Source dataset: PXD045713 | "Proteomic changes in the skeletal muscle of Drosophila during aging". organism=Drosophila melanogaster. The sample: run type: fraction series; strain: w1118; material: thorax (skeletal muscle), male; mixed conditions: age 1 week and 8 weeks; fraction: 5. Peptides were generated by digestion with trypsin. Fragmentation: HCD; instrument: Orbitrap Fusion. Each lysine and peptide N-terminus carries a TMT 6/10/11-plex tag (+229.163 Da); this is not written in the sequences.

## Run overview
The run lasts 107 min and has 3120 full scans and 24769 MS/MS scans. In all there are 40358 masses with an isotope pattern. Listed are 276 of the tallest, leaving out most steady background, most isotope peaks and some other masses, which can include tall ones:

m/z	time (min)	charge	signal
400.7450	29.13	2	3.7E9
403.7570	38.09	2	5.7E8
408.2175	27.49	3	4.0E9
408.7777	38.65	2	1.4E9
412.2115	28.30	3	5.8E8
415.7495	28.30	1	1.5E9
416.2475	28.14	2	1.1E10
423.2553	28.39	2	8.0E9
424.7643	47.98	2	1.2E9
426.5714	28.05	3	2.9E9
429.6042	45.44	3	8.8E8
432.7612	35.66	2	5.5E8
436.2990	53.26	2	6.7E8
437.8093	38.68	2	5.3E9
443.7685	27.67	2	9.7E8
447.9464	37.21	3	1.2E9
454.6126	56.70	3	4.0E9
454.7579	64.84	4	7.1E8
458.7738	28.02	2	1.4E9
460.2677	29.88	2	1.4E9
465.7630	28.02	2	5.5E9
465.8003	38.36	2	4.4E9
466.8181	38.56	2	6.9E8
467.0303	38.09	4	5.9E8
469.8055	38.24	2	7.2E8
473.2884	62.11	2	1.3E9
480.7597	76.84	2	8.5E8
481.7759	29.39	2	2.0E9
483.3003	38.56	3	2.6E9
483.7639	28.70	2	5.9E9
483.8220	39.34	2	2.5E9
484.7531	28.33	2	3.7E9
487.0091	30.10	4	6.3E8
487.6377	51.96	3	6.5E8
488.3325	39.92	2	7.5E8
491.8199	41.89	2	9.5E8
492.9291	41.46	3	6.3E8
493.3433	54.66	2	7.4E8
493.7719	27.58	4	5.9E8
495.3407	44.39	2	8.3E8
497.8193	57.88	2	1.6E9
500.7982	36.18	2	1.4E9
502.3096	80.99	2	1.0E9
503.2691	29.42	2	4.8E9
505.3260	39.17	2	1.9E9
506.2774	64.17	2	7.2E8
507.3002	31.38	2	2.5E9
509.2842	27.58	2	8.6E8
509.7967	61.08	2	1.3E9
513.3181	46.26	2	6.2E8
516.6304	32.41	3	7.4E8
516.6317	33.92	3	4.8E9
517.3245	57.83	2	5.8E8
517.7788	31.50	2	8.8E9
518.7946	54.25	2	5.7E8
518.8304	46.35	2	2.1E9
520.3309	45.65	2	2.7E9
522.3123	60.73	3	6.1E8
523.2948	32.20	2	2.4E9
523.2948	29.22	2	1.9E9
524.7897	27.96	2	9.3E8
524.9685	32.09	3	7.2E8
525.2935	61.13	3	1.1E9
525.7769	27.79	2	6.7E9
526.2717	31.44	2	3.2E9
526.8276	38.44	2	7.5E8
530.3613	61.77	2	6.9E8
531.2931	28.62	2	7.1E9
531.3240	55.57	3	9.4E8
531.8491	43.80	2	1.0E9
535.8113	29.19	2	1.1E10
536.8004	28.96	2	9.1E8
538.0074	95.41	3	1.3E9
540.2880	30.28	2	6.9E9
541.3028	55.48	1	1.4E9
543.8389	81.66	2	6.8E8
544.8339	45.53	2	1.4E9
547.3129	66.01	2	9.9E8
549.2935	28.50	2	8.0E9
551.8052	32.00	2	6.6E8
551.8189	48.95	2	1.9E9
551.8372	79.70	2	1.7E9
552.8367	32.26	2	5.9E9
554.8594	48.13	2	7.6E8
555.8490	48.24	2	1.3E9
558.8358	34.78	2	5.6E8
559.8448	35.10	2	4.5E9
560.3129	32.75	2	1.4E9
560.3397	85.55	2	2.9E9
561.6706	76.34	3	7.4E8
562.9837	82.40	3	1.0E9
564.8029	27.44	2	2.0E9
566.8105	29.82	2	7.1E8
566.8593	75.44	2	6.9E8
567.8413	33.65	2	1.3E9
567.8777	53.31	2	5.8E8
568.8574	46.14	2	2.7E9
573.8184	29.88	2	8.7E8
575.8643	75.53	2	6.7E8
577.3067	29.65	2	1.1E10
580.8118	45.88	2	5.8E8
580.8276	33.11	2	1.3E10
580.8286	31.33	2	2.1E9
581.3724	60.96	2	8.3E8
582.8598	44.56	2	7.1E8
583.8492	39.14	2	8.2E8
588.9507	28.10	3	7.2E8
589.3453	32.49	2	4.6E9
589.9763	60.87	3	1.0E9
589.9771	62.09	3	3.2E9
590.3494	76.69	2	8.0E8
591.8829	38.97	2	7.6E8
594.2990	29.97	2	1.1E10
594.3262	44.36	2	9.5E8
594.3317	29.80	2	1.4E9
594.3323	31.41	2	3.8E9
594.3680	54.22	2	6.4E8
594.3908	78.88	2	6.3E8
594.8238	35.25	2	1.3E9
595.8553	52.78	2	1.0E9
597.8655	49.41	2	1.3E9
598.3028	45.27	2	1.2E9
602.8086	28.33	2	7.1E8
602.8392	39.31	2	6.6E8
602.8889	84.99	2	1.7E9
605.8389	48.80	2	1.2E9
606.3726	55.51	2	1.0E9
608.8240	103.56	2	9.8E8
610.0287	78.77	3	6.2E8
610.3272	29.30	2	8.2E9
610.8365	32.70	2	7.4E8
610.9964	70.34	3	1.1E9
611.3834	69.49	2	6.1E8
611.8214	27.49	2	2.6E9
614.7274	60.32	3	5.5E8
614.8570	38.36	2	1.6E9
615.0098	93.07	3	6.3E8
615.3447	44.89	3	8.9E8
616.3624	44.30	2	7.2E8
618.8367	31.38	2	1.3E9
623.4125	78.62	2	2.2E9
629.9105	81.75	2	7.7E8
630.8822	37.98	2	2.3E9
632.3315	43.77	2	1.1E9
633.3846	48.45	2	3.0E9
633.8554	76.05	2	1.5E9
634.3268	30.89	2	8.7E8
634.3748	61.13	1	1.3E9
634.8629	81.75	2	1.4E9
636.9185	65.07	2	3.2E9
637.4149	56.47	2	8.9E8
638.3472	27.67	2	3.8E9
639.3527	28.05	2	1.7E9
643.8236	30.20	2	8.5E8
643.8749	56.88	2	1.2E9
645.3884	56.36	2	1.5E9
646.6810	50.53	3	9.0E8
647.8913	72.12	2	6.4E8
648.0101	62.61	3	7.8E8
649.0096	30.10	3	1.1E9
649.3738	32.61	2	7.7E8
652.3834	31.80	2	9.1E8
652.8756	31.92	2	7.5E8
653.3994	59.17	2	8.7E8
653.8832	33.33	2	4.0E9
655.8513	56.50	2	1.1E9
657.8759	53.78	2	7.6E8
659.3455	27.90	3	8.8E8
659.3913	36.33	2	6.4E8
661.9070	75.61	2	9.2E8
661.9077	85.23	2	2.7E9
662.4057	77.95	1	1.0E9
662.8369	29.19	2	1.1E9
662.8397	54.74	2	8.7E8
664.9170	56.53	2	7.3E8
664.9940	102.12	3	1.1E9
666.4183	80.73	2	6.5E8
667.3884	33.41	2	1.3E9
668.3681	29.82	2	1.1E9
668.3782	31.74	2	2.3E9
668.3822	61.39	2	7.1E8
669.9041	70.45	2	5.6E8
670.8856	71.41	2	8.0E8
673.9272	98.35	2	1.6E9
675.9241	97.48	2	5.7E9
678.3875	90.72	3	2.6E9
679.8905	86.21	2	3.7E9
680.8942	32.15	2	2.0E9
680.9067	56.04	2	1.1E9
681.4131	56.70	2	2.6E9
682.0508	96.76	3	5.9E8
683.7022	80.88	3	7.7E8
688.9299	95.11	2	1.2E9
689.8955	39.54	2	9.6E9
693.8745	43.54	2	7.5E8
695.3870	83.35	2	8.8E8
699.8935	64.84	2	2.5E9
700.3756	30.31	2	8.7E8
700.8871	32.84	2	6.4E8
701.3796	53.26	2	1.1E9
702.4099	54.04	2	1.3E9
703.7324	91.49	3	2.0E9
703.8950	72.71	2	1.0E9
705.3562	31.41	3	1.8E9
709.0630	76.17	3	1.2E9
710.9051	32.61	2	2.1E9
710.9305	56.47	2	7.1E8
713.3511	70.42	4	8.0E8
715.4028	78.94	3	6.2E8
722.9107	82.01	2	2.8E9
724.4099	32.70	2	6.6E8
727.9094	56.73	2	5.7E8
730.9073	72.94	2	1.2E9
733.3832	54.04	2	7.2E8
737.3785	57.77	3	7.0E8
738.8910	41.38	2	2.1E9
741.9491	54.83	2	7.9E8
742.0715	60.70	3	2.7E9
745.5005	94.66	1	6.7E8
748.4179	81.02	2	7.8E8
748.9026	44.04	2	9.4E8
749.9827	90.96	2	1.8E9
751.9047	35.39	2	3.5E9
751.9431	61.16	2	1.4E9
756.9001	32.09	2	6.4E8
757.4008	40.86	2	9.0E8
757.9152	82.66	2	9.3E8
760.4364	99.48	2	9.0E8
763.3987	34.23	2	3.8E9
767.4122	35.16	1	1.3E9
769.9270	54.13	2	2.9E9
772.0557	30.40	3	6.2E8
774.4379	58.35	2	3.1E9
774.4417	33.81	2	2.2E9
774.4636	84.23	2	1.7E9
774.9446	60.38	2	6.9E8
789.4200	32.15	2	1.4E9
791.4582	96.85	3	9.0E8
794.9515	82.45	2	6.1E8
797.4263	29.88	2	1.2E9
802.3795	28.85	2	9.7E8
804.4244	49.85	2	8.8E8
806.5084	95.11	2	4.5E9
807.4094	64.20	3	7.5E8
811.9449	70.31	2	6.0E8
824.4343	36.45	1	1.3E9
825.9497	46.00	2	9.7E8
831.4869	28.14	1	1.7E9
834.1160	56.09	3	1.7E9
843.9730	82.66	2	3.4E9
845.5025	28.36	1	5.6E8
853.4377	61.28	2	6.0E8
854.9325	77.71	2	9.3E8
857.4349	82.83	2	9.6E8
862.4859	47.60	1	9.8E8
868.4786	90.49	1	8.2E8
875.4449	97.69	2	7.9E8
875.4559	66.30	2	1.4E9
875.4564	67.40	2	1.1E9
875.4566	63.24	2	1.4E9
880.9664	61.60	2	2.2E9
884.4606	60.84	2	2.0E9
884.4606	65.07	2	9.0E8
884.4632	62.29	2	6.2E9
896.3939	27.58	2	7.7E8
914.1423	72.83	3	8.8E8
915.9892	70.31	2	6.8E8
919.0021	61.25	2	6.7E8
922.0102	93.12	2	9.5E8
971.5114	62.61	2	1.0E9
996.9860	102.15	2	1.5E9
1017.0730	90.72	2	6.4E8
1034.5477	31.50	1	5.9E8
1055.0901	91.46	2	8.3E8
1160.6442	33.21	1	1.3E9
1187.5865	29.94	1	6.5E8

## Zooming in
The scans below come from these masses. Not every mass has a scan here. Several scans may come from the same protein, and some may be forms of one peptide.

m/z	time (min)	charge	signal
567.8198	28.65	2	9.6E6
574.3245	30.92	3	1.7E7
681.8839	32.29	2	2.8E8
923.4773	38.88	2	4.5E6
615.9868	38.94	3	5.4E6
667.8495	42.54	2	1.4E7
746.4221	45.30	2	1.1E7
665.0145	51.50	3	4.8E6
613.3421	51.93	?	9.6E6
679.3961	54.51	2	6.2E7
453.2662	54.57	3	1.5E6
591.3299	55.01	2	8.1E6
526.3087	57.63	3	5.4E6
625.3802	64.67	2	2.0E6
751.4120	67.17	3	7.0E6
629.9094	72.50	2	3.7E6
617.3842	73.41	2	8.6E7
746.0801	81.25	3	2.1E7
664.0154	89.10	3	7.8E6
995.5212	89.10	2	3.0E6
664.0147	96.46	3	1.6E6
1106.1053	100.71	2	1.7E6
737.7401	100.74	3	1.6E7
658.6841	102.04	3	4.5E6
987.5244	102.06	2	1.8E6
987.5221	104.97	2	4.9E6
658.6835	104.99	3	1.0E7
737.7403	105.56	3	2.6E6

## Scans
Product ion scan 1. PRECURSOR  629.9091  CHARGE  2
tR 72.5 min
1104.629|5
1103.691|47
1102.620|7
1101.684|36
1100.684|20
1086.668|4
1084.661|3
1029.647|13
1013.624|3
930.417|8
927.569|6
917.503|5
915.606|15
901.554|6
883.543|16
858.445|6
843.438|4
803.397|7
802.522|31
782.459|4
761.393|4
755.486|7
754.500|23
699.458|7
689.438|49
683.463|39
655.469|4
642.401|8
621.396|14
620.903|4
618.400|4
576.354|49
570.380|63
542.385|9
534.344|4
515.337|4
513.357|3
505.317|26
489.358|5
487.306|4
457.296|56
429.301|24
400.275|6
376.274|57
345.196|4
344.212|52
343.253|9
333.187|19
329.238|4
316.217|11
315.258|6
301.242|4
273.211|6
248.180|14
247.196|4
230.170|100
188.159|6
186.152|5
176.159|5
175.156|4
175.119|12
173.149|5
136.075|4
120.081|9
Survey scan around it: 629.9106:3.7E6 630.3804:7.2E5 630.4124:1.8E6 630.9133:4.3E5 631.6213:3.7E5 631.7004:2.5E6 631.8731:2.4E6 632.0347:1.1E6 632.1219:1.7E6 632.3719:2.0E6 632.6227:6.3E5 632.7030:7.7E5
Sequence: NILIAEK
Confidence: 0.55
Lower-ranked matches: something unlisted [0.45]
Explained peaks: cleaved tag 230.170 | b3 570.380 | y1 376.274 | b2 457.296 | b1 344.212 | y4 689.438 | y3 576.354 | b4 683.463 | y5 802.522 | y2 505.317 | a2 429.301 | b5 754.500 | b6 883.543 | y6 915.606 | precursor-NH3++ 621.396 | a1 316.217 | a3 542.385 | precursor-H2O++ 620.903 | y2-H2O 487.306 | a4 655.469

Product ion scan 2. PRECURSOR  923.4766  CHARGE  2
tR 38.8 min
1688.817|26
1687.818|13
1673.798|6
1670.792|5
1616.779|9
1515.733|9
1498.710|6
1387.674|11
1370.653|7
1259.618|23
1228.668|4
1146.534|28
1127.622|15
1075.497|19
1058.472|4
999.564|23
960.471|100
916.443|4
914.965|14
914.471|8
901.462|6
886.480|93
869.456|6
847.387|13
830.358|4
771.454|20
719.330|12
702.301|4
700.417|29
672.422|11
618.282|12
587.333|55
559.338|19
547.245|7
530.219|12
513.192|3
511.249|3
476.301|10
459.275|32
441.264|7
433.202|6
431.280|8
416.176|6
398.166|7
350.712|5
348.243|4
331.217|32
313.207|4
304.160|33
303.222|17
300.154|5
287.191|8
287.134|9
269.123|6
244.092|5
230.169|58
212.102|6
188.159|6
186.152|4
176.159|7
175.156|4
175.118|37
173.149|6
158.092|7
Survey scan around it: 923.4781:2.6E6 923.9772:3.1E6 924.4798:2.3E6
Sequence: TQQLADIQTANEER
Confidence: 0.99
Explained peaks: y8 960.471 | b6 886.480 | cleaved tag 230.169 | b3 587.333 | y1 175.118 | y2 304.160 | b1 331.217 | b2 459.275 | b4 700.417 | y10 1146.534 | b7 999.564 | y11 1259.618 | b5 771.454 | a3 559.338 | y9 1075.497 | a1 303.222 | b8 1127.622 | precursor-NH3++ 914.965 | y7 847.387 | y5 618.282 | y6 719.330 | y4-NH3 530.219 | a4 672.422 | y12 1387.674 | y13 1515.733 | y2-NH3 287.134 | precursor-H2O++ 914.471 | a2 431.280 | y12-NH3 1370.653 | b2-H2O 441.264 | y1-NH3 158.092 | y4 547.245 | b6-NH3 869.456 | y3-NH3 416.176 | y3 433.202 | y13-NH3 1498.710 | int LAD 300.154 | int NE 244.092 | y7-NH3 830.358 | y6-NH3 702.301 | y9-NH3 1058.472 | b9 1228.668

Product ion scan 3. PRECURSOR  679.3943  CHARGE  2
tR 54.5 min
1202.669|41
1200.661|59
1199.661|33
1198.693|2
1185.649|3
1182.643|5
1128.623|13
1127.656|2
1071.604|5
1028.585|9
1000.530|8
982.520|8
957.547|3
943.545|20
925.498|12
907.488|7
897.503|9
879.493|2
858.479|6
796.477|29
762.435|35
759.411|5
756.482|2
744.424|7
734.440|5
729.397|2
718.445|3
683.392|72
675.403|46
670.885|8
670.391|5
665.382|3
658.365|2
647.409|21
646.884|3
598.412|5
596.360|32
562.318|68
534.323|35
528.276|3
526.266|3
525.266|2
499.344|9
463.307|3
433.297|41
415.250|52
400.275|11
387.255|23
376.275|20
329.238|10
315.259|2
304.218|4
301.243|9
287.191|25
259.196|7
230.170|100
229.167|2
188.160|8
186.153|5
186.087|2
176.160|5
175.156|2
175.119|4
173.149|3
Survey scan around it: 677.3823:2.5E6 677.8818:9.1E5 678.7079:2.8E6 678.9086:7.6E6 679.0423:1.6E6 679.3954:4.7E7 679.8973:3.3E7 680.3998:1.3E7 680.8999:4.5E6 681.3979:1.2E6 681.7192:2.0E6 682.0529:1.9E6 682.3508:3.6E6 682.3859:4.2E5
Sequence: GQFISYGK
Confidence: 0.99
Explained peaks: cleaved tag 230.170 | y4 683.392 | b3 562.318 | b2 415.250 | b4 675.403 | y2 433.297 | a3 534.323 | b5 762.435 | y3 596.360 | y5 796.477 | b1 287.191 | a2 387.255 | a4 647.409 | y1 376.275 | y6 943.545 | b6 925.498 | a6 897.503 | precursor-NH3++ 670.885 | b7 982.520 | b5-H2O 744.424 | a1 259.196 | b6-H2O 907.488 | precursor-H2O++ 670.391 | a5 734.440 | y7 1071.604 | y4-H2O 665.382
Probable second peptide in the scan: VAVVTGAGAGLGR, charge 2, m/z 678.91; its peaks: y1 175.119 | b2 400.275 | b3 499.344 | b4 598.412 | y8 658.365 | b6 756.482 | y9 759.411 | y10 858.479 | y11 957.547 | y12 1028.585

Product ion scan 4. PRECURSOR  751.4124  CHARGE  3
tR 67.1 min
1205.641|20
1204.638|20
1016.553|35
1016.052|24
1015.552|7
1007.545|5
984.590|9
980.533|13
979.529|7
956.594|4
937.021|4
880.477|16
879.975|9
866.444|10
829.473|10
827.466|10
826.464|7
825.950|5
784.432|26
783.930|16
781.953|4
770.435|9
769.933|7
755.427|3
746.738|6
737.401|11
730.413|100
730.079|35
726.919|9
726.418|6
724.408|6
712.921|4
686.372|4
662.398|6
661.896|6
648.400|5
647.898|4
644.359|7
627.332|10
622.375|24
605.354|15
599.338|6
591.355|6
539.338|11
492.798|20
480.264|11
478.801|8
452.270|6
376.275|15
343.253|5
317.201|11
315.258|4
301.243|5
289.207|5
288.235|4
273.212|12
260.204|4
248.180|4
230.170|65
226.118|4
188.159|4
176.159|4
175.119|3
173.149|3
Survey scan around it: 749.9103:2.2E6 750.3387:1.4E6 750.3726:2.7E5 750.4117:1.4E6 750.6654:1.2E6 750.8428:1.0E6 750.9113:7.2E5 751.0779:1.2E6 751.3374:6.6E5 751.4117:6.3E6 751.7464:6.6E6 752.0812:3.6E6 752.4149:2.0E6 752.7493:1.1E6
Sequence: SYFKPQLEDM(+15.99)YK
Confidence: 0.99
Explained peaks: cleaved tag 230.170 | precursor-CH4SO+++ 730.079 | b9++ isotope 784.432 | y3-CH4SO 622.375 | b4++ 492.798 | y8-CH4SO isotope 1205.641 | y8-CH4SO 1204.638 | b9++ 783.930 | y1 376.275 | b6++ 605.354 | b1 317.201 | y4-CH4SO 737.401 | y2 539.338 | b2 480.264 | y5-CH4SO 866.444 | b3 627.332 | b8++ isotope 726.919 | b4 984.590 | y6-CH4SO 979.529 | b7++ isotope 662.398 | b7++ 661.896 | a3 599.338 | b8++ 726.418 | a2 452.270 | a1 289.207 | y3 686.372 | a4 956.594

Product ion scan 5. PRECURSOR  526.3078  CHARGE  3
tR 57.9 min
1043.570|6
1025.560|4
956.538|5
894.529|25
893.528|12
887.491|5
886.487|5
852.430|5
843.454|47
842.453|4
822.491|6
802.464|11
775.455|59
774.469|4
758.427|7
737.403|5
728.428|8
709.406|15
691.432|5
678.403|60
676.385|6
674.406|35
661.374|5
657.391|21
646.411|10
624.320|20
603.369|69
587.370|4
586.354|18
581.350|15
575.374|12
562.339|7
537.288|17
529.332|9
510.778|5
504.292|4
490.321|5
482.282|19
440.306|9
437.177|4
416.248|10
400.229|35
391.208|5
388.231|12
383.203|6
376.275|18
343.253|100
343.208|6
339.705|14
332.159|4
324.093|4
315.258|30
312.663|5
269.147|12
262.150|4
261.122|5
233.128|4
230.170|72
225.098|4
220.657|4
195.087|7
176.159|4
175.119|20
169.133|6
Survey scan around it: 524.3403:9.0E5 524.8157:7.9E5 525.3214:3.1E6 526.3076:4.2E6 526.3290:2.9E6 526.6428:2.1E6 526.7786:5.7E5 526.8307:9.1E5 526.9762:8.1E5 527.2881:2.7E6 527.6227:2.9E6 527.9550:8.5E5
Sequence: IPYAQPPVGHLR
Confidence: 0.99
Explained peaks: b1 343.253 | cleaved tag 230.170 | b3 603.369 | y6 678.403 | y7 775.455 | b4 674.406 | a1 315.258 | y1 175.119 | y4 482.282 | y5 581.350 | y6++ 339.705 | a3 575.374 | y7++ 388.231 | b5 802.464 | a4 646.411 | b2 440.306 | y7-NH3 758.427 | int GH 195.087 | y8-NH3 isotope 887.491 | y6-NH3 661.374 | int PY 261.122 | int PVGH 391.208 | y8-NH3 886.487 | int PYA 332.159 | a5 774.469 | int PY-CO 233.128 | int PVGHL 504.292
Probable second peptide in the scan: WLGAADLSHGPAR, charge 3, m/z 527.29; its peaks: y3 343.208 | y4 400.229 | b2 529.332 | y5 537.288 | b3 586.354 | y6 624.320 | b4 657.391 | b5 728.428 | y7 737.403 | b6 843.454 | y8 852.430 | b7 956.538 | b8 1043.570

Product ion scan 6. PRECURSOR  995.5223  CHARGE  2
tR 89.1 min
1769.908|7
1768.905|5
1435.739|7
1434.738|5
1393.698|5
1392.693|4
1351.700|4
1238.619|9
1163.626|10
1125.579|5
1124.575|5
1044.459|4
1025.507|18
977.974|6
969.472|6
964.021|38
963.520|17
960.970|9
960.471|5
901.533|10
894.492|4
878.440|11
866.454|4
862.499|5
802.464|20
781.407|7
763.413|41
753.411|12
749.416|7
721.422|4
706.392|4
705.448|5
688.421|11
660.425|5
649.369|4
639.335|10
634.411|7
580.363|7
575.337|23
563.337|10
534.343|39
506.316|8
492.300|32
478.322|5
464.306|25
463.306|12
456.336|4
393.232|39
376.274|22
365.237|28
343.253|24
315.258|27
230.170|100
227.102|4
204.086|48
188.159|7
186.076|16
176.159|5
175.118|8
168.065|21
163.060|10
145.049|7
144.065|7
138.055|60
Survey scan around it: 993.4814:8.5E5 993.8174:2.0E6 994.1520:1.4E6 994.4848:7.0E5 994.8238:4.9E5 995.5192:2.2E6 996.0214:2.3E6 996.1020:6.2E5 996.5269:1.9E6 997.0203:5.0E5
Sequence: YVM(+15.99)INVFDGGDASK
Confidence: 0.99
Explained peaks: cleaved tag 230.170 | y6 763.413 | b1 393.232 | y3 534.343 | precursor-CH4SO++ isotope 964.021 | b2 492.300 | a1 365.237 | a2 464.306 | b3-CH4SO 575.337 | y1 376.274 | b5-CH4SO 802.464 | y8 1025.507 | precursor-CH4SO++ 963.520 | y2 463.306 | y7 878.440 | b4-CH4SO 688.421 | b8-CH4SO 1163.626 | b6-CH4SO 901.533 | b3 639.335 | y10 1238.619 | y12-CH4SO isotope 1435.739 | y12-CH4SO 1434.738 | y9 isotope 1125.579 | y9 1124.575 | b11-CH4SO isotope 1393.698 | y11 1351.700 | b11-CH4SO 1392.693 | y5 706.392 | b5 866.454 | y4 649.369

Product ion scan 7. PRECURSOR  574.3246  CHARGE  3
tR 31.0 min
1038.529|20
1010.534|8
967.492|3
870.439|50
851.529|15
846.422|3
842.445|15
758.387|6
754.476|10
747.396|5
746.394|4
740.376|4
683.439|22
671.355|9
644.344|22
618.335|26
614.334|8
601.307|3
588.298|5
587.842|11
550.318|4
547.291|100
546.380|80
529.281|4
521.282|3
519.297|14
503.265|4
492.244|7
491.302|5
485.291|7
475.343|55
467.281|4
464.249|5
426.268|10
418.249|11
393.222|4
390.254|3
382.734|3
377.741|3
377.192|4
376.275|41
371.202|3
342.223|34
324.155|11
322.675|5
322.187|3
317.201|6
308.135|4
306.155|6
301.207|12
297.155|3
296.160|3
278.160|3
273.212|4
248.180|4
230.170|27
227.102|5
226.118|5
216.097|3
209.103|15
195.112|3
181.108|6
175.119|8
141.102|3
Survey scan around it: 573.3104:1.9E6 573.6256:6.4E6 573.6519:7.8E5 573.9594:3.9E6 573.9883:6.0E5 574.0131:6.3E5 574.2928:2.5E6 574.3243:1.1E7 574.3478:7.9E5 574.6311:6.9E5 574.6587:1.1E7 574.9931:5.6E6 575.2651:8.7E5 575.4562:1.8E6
Sequence: STEPPEPAHAVK
Confidence: 0.99
Explained peaks: b3 547.291 | y3 546.380 | y2 475.343 | b6 870.439 | y1 376.275 | y4++ 342.223 | cleaved tag 230.170 | y4 683.439 | b4 644.344 | b8 1038.529 | y6 851.529 | a6 842.445 | int AH 209.103 | a3 519.297 | y9++ 587.842 | int EPP 324.155 | b2 418.249 | y6++ 426.268 | y5 754.476 | a8 1010.534 | int PPEPA 492.244 | int AH-CO 181.108 | b1 317.201 | int PAH 306.155 | b9++ 588.298 | int EP 227.102 | b3-H2O 529.281 | int PAHA 377.192 | b7 967.492 | y5++ 377.741 | a2 390.254 | int PP 195.112
Probable second peptide in the scan: APSEGSSQQPQAFR, charge 3, m/z 573.63; its peaks: y1 175.119 | y2 322.187 | y3 393.222 | b3 485.291 | y4 521.282 | b4 614.334 | y5 618.335 | b5 671.355 | y6 746.394 | b6 758.387

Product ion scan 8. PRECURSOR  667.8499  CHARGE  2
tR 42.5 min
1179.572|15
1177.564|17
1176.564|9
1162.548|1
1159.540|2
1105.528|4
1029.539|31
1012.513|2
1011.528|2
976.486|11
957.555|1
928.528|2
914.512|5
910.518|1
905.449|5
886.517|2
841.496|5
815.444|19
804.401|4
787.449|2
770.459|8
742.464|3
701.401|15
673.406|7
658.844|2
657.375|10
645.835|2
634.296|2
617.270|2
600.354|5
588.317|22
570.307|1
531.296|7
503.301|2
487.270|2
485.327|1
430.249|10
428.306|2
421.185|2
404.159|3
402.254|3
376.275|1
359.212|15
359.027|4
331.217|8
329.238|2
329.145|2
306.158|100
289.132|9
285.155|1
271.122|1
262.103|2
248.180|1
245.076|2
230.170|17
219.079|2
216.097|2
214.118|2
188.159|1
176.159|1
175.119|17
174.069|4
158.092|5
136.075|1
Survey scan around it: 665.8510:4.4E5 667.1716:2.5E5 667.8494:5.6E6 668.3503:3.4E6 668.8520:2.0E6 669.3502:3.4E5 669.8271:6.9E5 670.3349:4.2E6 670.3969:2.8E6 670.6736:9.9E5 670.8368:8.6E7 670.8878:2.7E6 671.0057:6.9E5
Sequence: EATGINVDMR
Confidence: 0.99
Explained peaks: y2 306.158 | b8 1029.539 | b4 588.317 | b6 815.444 | cleaved tag 230.170 | y1 175.119 | b1 359.212 | b5 701.401 | y9 976.486 | b2 430.249 | y2-NH3 289.132 | a1 331.217 | b3 531.296 | a5 673.406 | y8 905.449 | y1-NH3 158.092 | b7 914.512 | y7 804.401 | a2 402.254 | y3-NH3 404.159 | a6 787.449 | b8-NH3 1012.513 | int NVD 329.145 | a3 503.301 | precursor-H2O++ 658.844 | y5-NH3 617.270 | y3 421.185 | y5 634.296 | a7 886.517 | b8-H2O 1011.528 | int NV 214.118 | b4-H2O 570.307 | int GIN 285.155

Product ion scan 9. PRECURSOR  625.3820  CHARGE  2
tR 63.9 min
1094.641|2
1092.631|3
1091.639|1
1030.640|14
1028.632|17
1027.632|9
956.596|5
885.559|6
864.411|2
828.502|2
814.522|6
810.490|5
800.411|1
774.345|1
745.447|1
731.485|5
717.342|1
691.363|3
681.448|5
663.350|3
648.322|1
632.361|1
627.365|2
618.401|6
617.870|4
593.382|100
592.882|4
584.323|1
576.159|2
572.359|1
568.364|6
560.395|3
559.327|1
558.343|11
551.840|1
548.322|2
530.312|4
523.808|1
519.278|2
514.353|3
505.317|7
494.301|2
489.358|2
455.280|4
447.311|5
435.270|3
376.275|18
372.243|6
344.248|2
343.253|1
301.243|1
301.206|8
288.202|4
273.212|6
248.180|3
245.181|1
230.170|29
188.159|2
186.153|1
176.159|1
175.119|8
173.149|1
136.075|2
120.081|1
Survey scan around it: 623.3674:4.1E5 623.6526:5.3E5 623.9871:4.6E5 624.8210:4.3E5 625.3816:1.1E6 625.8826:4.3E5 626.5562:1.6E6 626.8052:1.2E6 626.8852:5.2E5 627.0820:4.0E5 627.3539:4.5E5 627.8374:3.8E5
Sequence: AAM(+15.99)LLEK
Confidence: 0.99
Explained peaks: precursor-CH4SO++ 593.382 | cleaved tag 230.170 | y1 376.275 | b1 301.206 | y2 505.317 | b2 372.243 | y6-CH4SO 885.559 | b4-CH4SO 568.364 | y3 618.401 | y5-CH4SO 814.522 | a1 273.212 | b5-CH4SO 681.448 | y4 731.485 | b6-CH4SO 810.490 | b3-CH4SO 455.280 | a2 344.248 | b3 519.278 | b4 632.361 | b5 745.447

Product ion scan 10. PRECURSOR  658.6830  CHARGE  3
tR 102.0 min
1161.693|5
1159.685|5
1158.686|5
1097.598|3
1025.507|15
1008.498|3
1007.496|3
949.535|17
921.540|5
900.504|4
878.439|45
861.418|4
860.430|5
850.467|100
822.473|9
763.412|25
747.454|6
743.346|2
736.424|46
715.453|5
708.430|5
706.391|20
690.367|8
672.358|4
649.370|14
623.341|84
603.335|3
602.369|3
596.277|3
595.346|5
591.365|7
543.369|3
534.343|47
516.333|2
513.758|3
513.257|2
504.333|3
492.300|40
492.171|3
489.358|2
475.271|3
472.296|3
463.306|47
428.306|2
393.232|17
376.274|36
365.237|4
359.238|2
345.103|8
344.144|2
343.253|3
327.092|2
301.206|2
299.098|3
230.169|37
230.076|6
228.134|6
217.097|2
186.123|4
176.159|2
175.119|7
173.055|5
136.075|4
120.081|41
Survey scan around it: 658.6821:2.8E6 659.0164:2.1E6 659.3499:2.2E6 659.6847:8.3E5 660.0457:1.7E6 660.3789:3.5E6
Relative to scan 6, this peptide measures about 16.00 Da lighter. Shared peaks include scan 6's y1, y2, y3, y4, y5, y6, y7 and y8. Moved by the same mass: scan 6's b3 to 623.341, b5 to 850.467.
Sequence: YVMINVFDGGDASK
Confidence: 0.99
Explained peaks: b5 850.467 | b3 623.341 | y3 534.343 | y2 463.306 | b4 736.424 | y7 878.439 | F immonium 120.081 | b2 492.300 | cleaved tag 230.169 | y1 376.274 | y6 763.412 | y5 706.391 | b6 949.535 | b1 393.232 | y8 1025.507 | y4 649.370 | a5 822.473 | int DGGD 345.103 | int IN 228.134 | int DGG 230.076 | a3 595.346 | a4 708.430 | a6 921.540 | int DG 173.055 | y7-H2O 860.430 | a1 365.237 | Y immonium 136.075 | y7-NH3 861.418 | y8-H2O isotope 1008.498 | y8-H2O 1007.496 | y8++ isotope 513.758 | y8++ 513.257 | y3-H2O 516.333

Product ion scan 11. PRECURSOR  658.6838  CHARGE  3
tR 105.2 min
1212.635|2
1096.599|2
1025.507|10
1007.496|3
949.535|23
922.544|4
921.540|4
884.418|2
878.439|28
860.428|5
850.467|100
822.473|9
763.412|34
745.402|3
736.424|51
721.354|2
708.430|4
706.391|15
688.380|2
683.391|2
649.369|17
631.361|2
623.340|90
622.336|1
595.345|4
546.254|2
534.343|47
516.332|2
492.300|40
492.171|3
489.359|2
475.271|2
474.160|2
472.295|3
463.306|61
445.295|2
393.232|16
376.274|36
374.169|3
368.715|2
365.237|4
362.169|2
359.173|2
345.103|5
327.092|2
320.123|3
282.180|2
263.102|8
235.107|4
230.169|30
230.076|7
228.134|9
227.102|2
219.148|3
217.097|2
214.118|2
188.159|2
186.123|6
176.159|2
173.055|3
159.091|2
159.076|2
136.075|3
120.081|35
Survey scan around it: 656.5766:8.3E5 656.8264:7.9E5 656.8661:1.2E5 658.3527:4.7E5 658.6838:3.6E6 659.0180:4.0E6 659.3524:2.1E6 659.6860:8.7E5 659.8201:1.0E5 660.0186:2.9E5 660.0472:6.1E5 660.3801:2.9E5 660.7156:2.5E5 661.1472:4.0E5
Same precursor as scan 10, but 3 min later. The peaks in common include that scan's y1, y2, y3, y4, y5, y6, y7 and y8.
Sequence: YVMINVFDGGDASK
Confidence: 0.99
Explained peaks: b5 850.467 | b3 623.340 | y2 463.306 | b4 736.424 | y3 534.343 | b2 492.300 | y1 376.274 | F immonium 120.081 | y6 763.412 | cleaved tag 230.169 | y7 878.439 | b6 949.535 | y4 649.369 | b1 393.232 | y5 706.391 | y8 1025.507 | int IN 228.134 | a5 822.473 | int FD 263.102 | int DGG 230.076 | int NV-CO 186.123 | int DGGD 345.103 | y7-H2O 860.428 | a4 708.430 | a3 595.345 | a6 isotope 922.544 | a1 365.237 | a6 921.540 | int FD-CO 235.107 | int DG 173.055 | y6-H2O 745.402 | int FDG 320.123 | Y immonium 136.075 | y8-H2O 1007.496 | int NV 214.118 | y3-H2O 516.332 | int VFD 362.169 | y5-H2O 688.380 | y2-H2O 445.295 | int MIN 359.173 | y4-H2O 631.361 | int AS 159.076 | b7 1096.599

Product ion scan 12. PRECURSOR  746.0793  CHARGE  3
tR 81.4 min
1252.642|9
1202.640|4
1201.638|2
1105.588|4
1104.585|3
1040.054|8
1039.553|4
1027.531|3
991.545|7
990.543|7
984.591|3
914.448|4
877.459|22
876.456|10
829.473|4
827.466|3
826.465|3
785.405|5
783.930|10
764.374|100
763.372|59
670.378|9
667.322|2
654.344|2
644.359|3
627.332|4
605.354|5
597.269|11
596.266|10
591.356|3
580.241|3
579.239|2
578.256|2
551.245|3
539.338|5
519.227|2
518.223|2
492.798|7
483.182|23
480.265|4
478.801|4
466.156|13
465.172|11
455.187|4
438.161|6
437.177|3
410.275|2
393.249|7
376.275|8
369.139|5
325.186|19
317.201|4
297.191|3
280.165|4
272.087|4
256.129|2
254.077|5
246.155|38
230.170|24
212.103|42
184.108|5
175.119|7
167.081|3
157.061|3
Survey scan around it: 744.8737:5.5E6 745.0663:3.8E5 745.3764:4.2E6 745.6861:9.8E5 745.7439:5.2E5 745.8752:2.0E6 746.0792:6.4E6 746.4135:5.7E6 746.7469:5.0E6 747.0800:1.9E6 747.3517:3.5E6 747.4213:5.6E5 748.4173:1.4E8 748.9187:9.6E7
Compared with scan 4, the neutral mass is about 16.00 Da lighter. Shared peaks include that scan's b2, b3, b4, b4++, b6++, b9++, y1 and y2. Shifted by that mass: that scan's y3 to 670.378.
Sequence: SYFKPQLEDMYK
Confidence: 0.90
Explained peaks: cleaved tag 230.170 | b9++ 783.930 | y8 1252.642 | y3 670.378 | y1 376.275 | b4++ 492.798 | b6++ 605.354 | y4 785.405 | y2 539.338 | y5 914.448 | b1 317.201 | b2 480.265 | b3 627.332 | y6 1027.531 | b4 984.591

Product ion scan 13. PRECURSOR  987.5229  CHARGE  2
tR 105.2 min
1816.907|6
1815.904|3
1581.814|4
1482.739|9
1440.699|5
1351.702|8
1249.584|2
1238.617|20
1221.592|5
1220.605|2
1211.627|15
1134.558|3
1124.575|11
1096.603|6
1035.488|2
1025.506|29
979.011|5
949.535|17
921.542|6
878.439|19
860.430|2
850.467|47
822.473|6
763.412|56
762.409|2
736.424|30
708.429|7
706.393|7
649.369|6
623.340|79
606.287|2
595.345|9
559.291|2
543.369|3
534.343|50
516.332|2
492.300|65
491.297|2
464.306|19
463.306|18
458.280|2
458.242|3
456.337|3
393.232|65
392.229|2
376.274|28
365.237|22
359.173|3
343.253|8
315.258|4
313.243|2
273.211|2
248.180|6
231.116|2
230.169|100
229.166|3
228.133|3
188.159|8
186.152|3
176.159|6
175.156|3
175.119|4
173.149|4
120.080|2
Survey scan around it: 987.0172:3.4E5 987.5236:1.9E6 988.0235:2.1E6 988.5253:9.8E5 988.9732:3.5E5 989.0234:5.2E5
Same neutral mass as scan 11, at another charge and at about the same time. Shared peaks include that scan's y1, y2, y3, y4, y5, y6, y7 and y8.
Sequence: YVMINVFDGGDASK
Confidence: 0.99
Explained peaks: cleaved tag 230.169 | b3 623.340 | b1 393.232 | b2 492.300 | y6 763.412 | y3 534.343 | b5 850.467 | b4 736.424 | y8 1025.506 | y1 376.274 | a1 365.237 | y10 1238.617 | y7 878.439 | a2 464.306 | y2 463.306 | b6 949.535 | b8 1211.627 | y9 1124.575 | y12 1482.739 | a3 595.345 | y11 1351.702 | a4 708.429 | y5 706.393 | y4 649.369 | b7 1096.603 | a5 822.473 | a6 921.542 | y10-NH3 1221.592 | b11 1440.699 | precursor-NH3++ 979.011 | y13 1581.814 | int VMIN 458.242 | int MIN 359.173 | int IN 228.133 | F immonium 120.080 | y3-H2O 516.332 | y10-H2O 1220.605 | y7-H2O 860.430 | int VM 231.116

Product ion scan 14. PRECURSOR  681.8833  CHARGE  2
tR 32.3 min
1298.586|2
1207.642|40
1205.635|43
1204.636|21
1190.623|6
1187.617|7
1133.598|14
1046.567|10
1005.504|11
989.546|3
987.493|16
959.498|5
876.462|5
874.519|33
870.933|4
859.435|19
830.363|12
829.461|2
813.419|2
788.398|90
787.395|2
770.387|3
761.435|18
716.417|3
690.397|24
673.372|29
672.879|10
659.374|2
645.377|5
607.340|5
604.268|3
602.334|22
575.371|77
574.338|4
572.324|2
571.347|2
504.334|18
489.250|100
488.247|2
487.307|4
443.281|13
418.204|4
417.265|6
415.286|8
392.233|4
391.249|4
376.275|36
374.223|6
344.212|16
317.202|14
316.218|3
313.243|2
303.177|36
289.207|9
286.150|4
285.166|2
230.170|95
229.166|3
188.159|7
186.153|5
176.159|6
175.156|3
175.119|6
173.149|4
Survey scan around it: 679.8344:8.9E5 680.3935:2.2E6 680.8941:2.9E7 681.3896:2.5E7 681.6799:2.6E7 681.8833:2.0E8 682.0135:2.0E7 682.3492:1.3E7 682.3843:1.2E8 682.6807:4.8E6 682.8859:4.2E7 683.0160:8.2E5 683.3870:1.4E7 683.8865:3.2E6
Sequence: SGDLADAQK
Confidence: 0.99
Explained peaks: b3 489.250 | cleaved tag 230.170 | b6 788.398 | y3 575.371 | y1 376.275 | y6 874.519 | b5 673.372 | y4 690.397 | b4 602.334 | b7 859.435 | y5 761.435 | y2 504.334 | b8 987.493 | b1 317.202 | y8 1046.567 | precursor-H2O++ 672.879 | a1 289.207 | b2 374.223 | a5 645.377 | a8 959.498 | a4 574.338 | y2-NH3 487.307 | y7 989.546 | b6-H2O 770.387

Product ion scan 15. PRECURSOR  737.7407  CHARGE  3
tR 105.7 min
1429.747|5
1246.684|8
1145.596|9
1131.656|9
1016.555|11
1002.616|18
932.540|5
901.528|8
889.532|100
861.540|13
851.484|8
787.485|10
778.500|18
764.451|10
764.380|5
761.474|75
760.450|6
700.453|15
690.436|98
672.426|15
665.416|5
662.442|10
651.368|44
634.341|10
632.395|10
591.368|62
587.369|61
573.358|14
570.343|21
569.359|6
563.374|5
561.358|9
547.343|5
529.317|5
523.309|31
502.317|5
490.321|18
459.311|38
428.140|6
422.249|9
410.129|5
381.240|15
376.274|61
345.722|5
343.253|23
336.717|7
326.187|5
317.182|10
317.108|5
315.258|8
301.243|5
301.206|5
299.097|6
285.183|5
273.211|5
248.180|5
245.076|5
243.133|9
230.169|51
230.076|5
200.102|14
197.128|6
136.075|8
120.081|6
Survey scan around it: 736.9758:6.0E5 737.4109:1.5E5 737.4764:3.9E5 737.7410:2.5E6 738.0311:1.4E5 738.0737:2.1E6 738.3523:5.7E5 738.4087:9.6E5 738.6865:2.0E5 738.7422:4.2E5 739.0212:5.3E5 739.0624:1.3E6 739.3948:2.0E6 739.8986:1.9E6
Sequence: IFTVAQIEDNSIQM(+15.99)K
Confidence: 0.99
Explained peaks: b6 889.532 | b4 690.436 | b5 761.474 | b3 591.368 | y1 376.274 | y3-CH4SO 587.369 | cleaved tag 230.169 | y3 651.368 | y2-CH4SO 459.311 | y2 523.309 | b1 343.253 | b7 1002.616 | b2 490.321 | b4-H2O 672.426 | y4-CH4SO 700.453 | int AQ 200.102 | b3-H2O 573.358 | a6 861.540 | y7-CH4SO 1016.555 | y4 764.451 | a4 662.442 | y3-NH3 634.341 | y5-CH4SO 787.485 | b8 1131.656 | y8-CH4SO 1145.596 | int IE 243.133 | a1 315.258 | y5 851.484 | y6-CH4SO 901.528 | b9 1246.684 | int DNS-H2O 299.097 | F immonium 120.081 | int ED 245.076 | int DN 230.076 | b11-H2O 1429.747 | a3 563.374 | y3++ 326.187 | int DNS 317.108

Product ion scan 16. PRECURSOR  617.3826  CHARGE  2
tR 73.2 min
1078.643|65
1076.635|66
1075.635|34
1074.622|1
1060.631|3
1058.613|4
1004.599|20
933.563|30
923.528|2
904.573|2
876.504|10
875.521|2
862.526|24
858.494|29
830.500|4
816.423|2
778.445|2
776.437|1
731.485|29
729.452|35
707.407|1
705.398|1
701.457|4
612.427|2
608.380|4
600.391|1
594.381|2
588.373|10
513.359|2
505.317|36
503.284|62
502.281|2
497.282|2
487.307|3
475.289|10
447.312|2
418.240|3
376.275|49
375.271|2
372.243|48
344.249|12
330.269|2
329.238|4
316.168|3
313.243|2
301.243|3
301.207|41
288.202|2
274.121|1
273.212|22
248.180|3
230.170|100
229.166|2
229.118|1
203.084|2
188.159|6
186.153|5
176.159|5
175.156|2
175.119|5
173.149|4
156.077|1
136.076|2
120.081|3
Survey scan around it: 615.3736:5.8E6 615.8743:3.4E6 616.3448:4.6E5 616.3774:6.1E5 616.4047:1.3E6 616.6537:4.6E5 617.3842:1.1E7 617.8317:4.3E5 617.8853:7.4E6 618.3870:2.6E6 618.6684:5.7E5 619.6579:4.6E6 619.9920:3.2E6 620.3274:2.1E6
Against scan 9, the neutral mass is about 16.00 Da lighter. The peaks in common include that scan's b1, b2, y1, y2 and y4. Shifted by that mass: that scan's b3 to 503.284, b5 to 729.452.
Sequence: AAMLLEK
Confidence: 0.90
Explained peaks: cleaved tag 230.170 | b3 503.284 | y1 376.275 | b2 372.243 | b1 301.207 | y2 505.317 | b5 729.452 | y6 933.563 | b6 858.494 | y4 731.485 | y5 862.526 | a1 273.212 | a2 344.249 | a3 475.289 | a6 830.500 | a5 701.457 | precursor-H2O++ 608.380 | int AML 316.168 | y2-H2O 487.307 | int AM 203.084 | y3-H2O 600.391

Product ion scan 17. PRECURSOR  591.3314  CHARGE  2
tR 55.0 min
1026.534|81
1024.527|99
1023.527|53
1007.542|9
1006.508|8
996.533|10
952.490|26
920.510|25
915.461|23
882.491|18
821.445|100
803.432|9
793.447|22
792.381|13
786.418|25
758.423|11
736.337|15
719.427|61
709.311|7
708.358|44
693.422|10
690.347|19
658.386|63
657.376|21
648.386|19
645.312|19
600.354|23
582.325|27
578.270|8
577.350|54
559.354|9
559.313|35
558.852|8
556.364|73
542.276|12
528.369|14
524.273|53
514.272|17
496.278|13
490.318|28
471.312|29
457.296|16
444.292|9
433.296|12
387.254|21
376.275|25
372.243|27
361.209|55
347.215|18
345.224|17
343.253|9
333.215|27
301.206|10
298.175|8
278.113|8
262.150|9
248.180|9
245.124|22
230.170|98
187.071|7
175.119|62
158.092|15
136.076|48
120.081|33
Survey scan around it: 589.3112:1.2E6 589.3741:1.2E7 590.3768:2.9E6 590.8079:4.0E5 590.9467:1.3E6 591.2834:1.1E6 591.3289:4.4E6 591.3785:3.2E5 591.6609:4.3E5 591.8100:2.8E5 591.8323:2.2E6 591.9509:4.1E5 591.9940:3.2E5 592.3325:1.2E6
Sequence: MYPSLVSR
Confidence: 0.99
Explained peaks: b5 821.445 | cleaved tag 230.170 | y6 658.386 | y1 175.119 | b1 361.209 | b2 524.273 | Y immonium 136.076 | b4 708.358 | precursor-H2O++ 582.325 | a1 333.215 | b6 920.510 | a5 793.447 | y2-NH3 245.124 | b4-H2O 690.347 | y1-NH3 158.092 | a2 496.278 | b5-H2O 803.432 | y2 262.150 | b7 1007.542 | int PSL 298.175

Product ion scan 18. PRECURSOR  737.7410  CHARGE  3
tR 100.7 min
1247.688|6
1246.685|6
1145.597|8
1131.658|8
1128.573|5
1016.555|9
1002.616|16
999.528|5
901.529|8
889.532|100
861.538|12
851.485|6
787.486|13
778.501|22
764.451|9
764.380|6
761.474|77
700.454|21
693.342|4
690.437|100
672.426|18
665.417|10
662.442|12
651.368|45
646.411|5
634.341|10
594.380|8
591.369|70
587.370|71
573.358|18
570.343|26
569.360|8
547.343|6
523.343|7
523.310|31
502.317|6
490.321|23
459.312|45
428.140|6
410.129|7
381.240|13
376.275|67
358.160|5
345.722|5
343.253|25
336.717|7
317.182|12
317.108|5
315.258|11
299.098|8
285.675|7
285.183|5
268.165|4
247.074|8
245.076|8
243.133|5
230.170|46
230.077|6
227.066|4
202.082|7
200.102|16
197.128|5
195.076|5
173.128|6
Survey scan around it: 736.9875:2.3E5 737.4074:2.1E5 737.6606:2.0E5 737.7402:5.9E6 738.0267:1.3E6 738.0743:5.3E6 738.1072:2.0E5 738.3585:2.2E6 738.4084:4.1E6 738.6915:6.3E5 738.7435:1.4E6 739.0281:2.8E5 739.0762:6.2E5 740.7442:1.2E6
The same precursor as scan 15, but 5 min earlier. Recurring here: that scan's b7, b8, b9, y1, y2, y3, y4 and y5.
Sequence: IFTVAQIEDNSIQM(+15.99)K
Confidence: 0.99
Explained peaks: b4 690.437 | b6 889.532 | b5 761.474 | y3-CH4SO 587.370 | b3 591.369 | y1 376.275 | cleaved tag 230.170 | y3 651.368 | y2-CH4SO 459.312 | y2 523.310 | b1 343.253 | b2 490.321 | y4-CH4SO 700.454 | b3-H2O 573.358 | b4-H2O 672.426 | int AQ 200.102 | b7 1002.616 | y5-CH4SO 787.486 | a6 861.538 | a4 662.442 | a1 315.258 | y3-NH3 634.341 | y4 764.451 | y7-CH4SO 1016.555 | y8-CH4SO 1145.597 | int DNS-H2O 299.098 | y6-CH4SO 901.529 | int ED 245.076 | b8 1131.658 | int NS 202.082 | b9 isotope 1247.688 | int DN 230.077 | b9 1246.685 | y5 851.485 | int IE 243.133 | int DNS 317.108 | int IED 358.160 | int ED-H2O 227.066

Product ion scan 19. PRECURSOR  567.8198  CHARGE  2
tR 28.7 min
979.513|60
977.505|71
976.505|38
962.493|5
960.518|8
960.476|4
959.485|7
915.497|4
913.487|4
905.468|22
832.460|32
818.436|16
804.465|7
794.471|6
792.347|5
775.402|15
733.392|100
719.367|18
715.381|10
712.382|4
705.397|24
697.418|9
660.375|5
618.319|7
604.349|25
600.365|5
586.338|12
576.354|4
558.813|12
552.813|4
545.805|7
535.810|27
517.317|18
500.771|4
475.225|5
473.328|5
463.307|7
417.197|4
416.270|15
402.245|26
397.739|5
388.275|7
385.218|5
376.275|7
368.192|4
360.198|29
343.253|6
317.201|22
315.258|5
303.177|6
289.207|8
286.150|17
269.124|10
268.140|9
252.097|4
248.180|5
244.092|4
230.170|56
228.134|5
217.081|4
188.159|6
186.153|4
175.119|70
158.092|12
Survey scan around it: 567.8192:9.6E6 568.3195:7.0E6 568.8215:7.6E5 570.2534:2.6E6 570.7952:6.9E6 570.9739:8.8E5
Sequence: SVTSEVQR
Confidence: 0.99
Explained peaks: b5 733.392 | y1 175.119 | cleaved tag 230.170 | b6 832.460 | y3 402.245 | b4 604.349 | a5 705.397 | b1 317.201 | y6 719.367 | b3 517.317 | y2-NH3 286.150 | y7 818.436 | b2 416.270 | precursor-H2O++ 558.813 | y1-NH3 158.092 | b4-H2O 586.338 | b5-H2O 715.381 | a1 289.207 | b7 960.518 | a2 388.275 | y5 618.319 | a6 804.465 | y2 303.177 | y3-NH3 385.218 | int VQ 228.134 | int VTSE 417.197 | a4 576.354 | int SE 217.081

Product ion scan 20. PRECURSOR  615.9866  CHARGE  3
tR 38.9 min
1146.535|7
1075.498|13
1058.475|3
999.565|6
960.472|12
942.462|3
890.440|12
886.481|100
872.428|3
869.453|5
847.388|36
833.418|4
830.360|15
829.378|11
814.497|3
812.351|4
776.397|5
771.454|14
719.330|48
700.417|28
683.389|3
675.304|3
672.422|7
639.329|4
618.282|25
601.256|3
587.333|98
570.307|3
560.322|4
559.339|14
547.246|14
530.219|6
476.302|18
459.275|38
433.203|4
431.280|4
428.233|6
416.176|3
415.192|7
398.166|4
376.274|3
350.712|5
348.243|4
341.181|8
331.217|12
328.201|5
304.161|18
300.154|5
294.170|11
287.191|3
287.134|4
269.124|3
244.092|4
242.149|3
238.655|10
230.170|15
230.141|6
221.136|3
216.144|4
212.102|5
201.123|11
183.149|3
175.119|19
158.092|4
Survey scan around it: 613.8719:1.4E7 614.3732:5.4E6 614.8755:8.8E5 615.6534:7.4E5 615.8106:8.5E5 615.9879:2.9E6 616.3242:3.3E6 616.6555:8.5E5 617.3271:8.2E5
Same neutral mass as scan 2, at another charge and at about the same time. The peaks in common include scan 2's y3, y4, y5, y6, y7, y8, y9 and y10.
Sequence: TQQLADIQTANEER
Confidence: 0.99
Explained peaks: b6 886.481 | b3 587.333 | y6 719.330 | b2 459.275 | y7 847.388 | b4 700.417 | y5 618.282 | y1 175.119 | y2 304.161 | y7-NH3 830.360 | cleaved tag 230.170 | a3 559.339 | b5 771.454 | y4 547.246 | y9 1075.498 | b1 331.217 | y8 960.472 | y7-H2O 829.378 | y3-H2O 415.192 | a4 672.422 | y10 1146.535 | y4-NH3 530.219 | b7 999.565 | int LAD 300.154 | b6-NH3 869.453 | y3 433.203 | y1-NH3 158.092 | y2-NH3 287.134 | a2 431.280 | int NE 244.092 | y3-NH3 416.176 | y9-NH3 1058.475 | y8-H2O 942.462 | int QL 242.149 | b4-NH3 683.389 | b3-NH3 570.307 | y5-NH3 601.256

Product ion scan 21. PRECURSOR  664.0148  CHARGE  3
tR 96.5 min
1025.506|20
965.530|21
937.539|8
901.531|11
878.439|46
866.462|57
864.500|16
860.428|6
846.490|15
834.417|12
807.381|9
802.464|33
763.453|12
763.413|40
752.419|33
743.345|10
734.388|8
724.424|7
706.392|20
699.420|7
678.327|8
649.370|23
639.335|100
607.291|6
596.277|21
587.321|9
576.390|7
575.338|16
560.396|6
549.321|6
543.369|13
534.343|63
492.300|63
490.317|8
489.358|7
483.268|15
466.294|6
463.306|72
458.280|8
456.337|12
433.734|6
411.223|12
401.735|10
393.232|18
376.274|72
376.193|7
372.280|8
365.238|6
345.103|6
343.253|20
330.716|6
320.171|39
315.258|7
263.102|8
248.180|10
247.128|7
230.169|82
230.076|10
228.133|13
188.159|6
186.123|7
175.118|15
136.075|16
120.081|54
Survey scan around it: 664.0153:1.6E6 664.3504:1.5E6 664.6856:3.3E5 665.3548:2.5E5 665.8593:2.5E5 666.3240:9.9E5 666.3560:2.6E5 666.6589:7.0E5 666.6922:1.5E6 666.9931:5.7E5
Same neutral mass as scan 6, at another charge, but 7 min later. Recurring here: scan 6's y1, y2, y3, y4, y5, y6, y7 and y8.
Sequence: YVM(+15.99)INVFDGGDASK
Confidence: 0.99
Explained peaks: b3 639.335 | cleaved tag 230.169 | y2 463.306 | y1 376.274 | b2 492.300 | y3 534.343 | b5 866.462 | F immonium 120.081 | y7 878.439 | y6 763.413 | b4 752.419 | b5-CH4SO 802.464 | y4 649.370 | b6 965.530 | y8 1025.506 | y5 706.392 | b1 393.232 | b3-CH4SO 575.338 | Y immonium 136.075 | int IN 228.133 | b6-CH4SO 901.531 | int DGG 230.076 | a6 937.539 | int FD 263.102 | a4 724.424 | y7-H2O 860.428 | int DGGD 345.103 | a1 365.238

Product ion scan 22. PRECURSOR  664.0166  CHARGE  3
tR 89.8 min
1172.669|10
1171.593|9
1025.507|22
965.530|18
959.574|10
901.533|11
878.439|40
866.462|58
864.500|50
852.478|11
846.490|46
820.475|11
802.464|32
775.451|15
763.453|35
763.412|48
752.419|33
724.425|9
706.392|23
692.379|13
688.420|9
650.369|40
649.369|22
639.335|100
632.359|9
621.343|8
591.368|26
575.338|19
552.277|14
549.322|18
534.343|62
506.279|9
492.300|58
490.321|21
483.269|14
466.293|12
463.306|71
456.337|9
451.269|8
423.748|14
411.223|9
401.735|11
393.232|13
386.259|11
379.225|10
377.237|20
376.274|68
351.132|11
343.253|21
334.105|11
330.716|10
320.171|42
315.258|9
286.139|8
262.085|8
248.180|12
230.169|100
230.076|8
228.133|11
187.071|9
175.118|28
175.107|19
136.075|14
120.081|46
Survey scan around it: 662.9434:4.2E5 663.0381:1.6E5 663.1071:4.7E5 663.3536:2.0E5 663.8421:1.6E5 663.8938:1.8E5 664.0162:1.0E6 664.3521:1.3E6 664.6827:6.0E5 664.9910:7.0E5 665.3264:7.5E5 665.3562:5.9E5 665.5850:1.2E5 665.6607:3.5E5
Same neutral mass as scan 6, at another charge. The peaks in common include that scan's y1, y2, y3, y4, y5, y6, y7 and y8.
Sequence: YVM(+15.99)INVFDGGDASK
Confidence: 0.99
Explained peaks: cleaved tag 230.169 | b3 639.335 | y2 463.306 | y1 376.274 | y3 534.343 | b2 492.300 | b5 866.462 | y6 763.412 | F immonium 120.081 | y7 878.439 | b4 752.419 | b5-CH4SO 802.464 | y5 706.392 | y4 649.369 | y8 1025.507 | b3-CH4SO 575.338 | b6 965.530 | Y immonium 136.075 | b1 393.232 | int IN 228.133 | b6-CH4SO 901.533 | b4-CH4SO 688.420 | int DA 187.071 | a4 724.425 | int DGG 230.076

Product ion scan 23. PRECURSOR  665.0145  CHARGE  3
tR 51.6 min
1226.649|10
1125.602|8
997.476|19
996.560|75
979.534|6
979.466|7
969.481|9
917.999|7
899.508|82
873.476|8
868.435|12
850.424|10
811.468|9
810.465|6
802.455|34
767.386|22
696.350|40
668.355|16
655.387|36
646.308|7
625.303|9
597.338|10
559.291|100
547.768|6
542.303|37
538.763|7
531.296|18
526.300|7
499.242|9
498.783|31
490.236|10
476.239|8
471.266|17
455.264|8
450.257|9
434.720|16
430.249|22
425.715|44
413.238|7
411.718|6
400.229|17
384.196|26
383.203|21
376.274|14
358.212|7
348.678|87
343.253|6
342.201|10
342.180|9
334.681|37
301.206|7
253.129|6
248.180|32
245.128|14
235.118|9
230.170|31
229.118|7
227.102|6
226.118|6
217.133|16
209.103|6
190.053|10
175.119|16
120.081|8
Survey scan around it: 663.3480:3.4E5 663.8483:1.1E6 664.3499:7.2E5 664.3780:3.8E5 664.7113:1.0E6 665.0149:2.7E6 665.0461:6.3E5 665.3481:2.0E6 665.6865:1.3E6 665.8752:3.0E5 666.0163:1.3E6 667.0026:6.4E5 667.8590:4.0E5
Sequence: AEEHATEPPFLAAPQR
Confidence: 0.99
Explained peaks: b3 559.291 | b4++ 348.678 | y8 899.508 | y9 996.560 | b6-H2O++ 425.715 | b4 696.350 | y5 542.303 | y6 655.387 | y7 802.455 | cleaved tag 230.170 | y9++ 498.783 | b5++ 384.196 | b2 430.249 | b5 767.386 | y3-NH3 383.203 | b7 997.476 | a3 531.296 | y3 400.229 | y4 471.266 | int PF-CO 217.133 | a4 668.355 | b6++ 434.720 | y1 175.119 | int PF 245.128 | b6 868.435 | y11 1226.649 | int PPFLAA 597.338 | b7-H2O++ 490.236 | b6-H2O 850.424 | int PPF 342.180 | y8++ 450.257 | b7++ 499.242 | a7 969.481 | int PPFL 455.264 | y10 1125.602 | F immonium 120.081 | b8-H2O++ 538.763 | b7-H2O 979.466 | int PPFLA 526.300 | int PFL 358.212 | b1 301.206 | int PQ 226.118 | int HA 209.103 | y9-NH3 979.534 | int EP 227.102 | b8++ 547.768

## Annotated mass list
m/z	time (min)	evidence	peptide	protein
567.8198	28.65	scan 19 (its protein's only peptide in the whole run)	SVTSEVQR	Raf (rests on one peptide)
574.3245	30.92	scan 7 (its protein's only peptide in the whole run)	STEPPEPAHAVK	RH02355p (Q6NNE1) (rests on one peptide)
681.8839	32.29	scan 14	SGDLADAQK	kcc
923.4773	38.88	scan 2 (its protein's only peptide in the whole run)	TQQLADIQTANEER	lva (rests on one peptide)
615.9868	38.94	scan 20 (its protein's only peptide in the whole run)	TQQLADIQTANEER	lva (rests on one peptide)
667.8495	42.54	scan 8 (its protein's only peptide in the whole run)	EATGINVDMR	Ac76E (rests on one peptide)
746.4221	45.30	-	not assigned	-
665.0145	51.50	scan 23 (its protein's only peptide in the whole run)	AEEHATEPPFLAAPQR	stnA (rests on one peptide)
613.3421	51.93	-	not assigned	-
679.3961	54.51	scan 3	GQFISYGK	kcc
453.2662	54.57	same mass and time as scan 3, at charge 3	GQFISYGK	kcc
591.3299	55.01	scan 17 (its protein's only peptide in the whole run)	MYPSLVSR	SRPK (rests on one peptide)
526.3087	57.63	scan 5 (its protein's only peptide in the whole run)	IPYAQPPVGHLR	alpha-Est3 (rests on one peptide)
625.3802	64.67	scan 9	AAM(+15.99)LLEK	ACSL1
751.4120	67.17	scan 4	SYFKPQLEDM(+15.99)YK	ACSL1
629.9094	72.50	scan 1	NILIAEK (uncertain)	-
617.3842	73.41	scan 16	AAMLLEK	ACSL1
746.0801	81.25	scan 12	SYFKPQLEDMYK	ACSL1
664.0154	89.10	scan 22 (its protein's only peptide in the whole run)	YVM(+15.99)INVFDGGDASK	janA (rests on one peptide)
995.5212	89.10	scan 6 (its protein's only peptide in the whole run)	YVM(+15.99)INVFDGGDASK	janA (rests on one peptide)
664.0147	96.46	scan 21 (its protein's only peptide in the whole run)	YVM(+15.99)INVFDGGDASK	janA (rests on one peptide)
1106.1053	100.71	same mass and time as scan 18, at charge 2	IFTVAQIEDNSIQM(+15.99)K	kcc
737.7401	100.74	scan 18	IFTVAQIEDNSIQM(+15.99)K	kcc
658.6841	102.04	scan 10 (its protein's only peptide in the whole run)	YVMINVFDGGDASK	janA (rests on one peptide)
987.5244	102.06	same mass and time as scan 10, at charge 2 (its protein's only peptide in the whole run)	YVMINVFDGGDASK	janA (rests on one peptide)
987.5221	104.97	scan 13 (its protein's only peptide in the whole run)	YVMINVFDGGDASK	janA (rests on one peptide)
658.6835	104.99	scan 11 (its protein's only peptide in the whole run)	YVMINVFDGGDASK	janA (rests on one peptide)
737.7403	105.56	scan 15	IFTVAQIEDNSIQM(+15.99)K	kcc

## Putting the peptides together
- Scans 3, 14, 15 and 18: 3 peptides of Kazachoc, isoform G (kcc, A0A0B4LGD3). These scans cover residues 349-356, 401-409 and 836-850 of its 1077 residues.
- Scans 4, 9, 12 and 16: 2 peptides of Long-chain-fatty-acid--CoA ligase (ACSL1, Q9VVT8). These scans cover residues 217-223 and 690-701 of its 704 residues.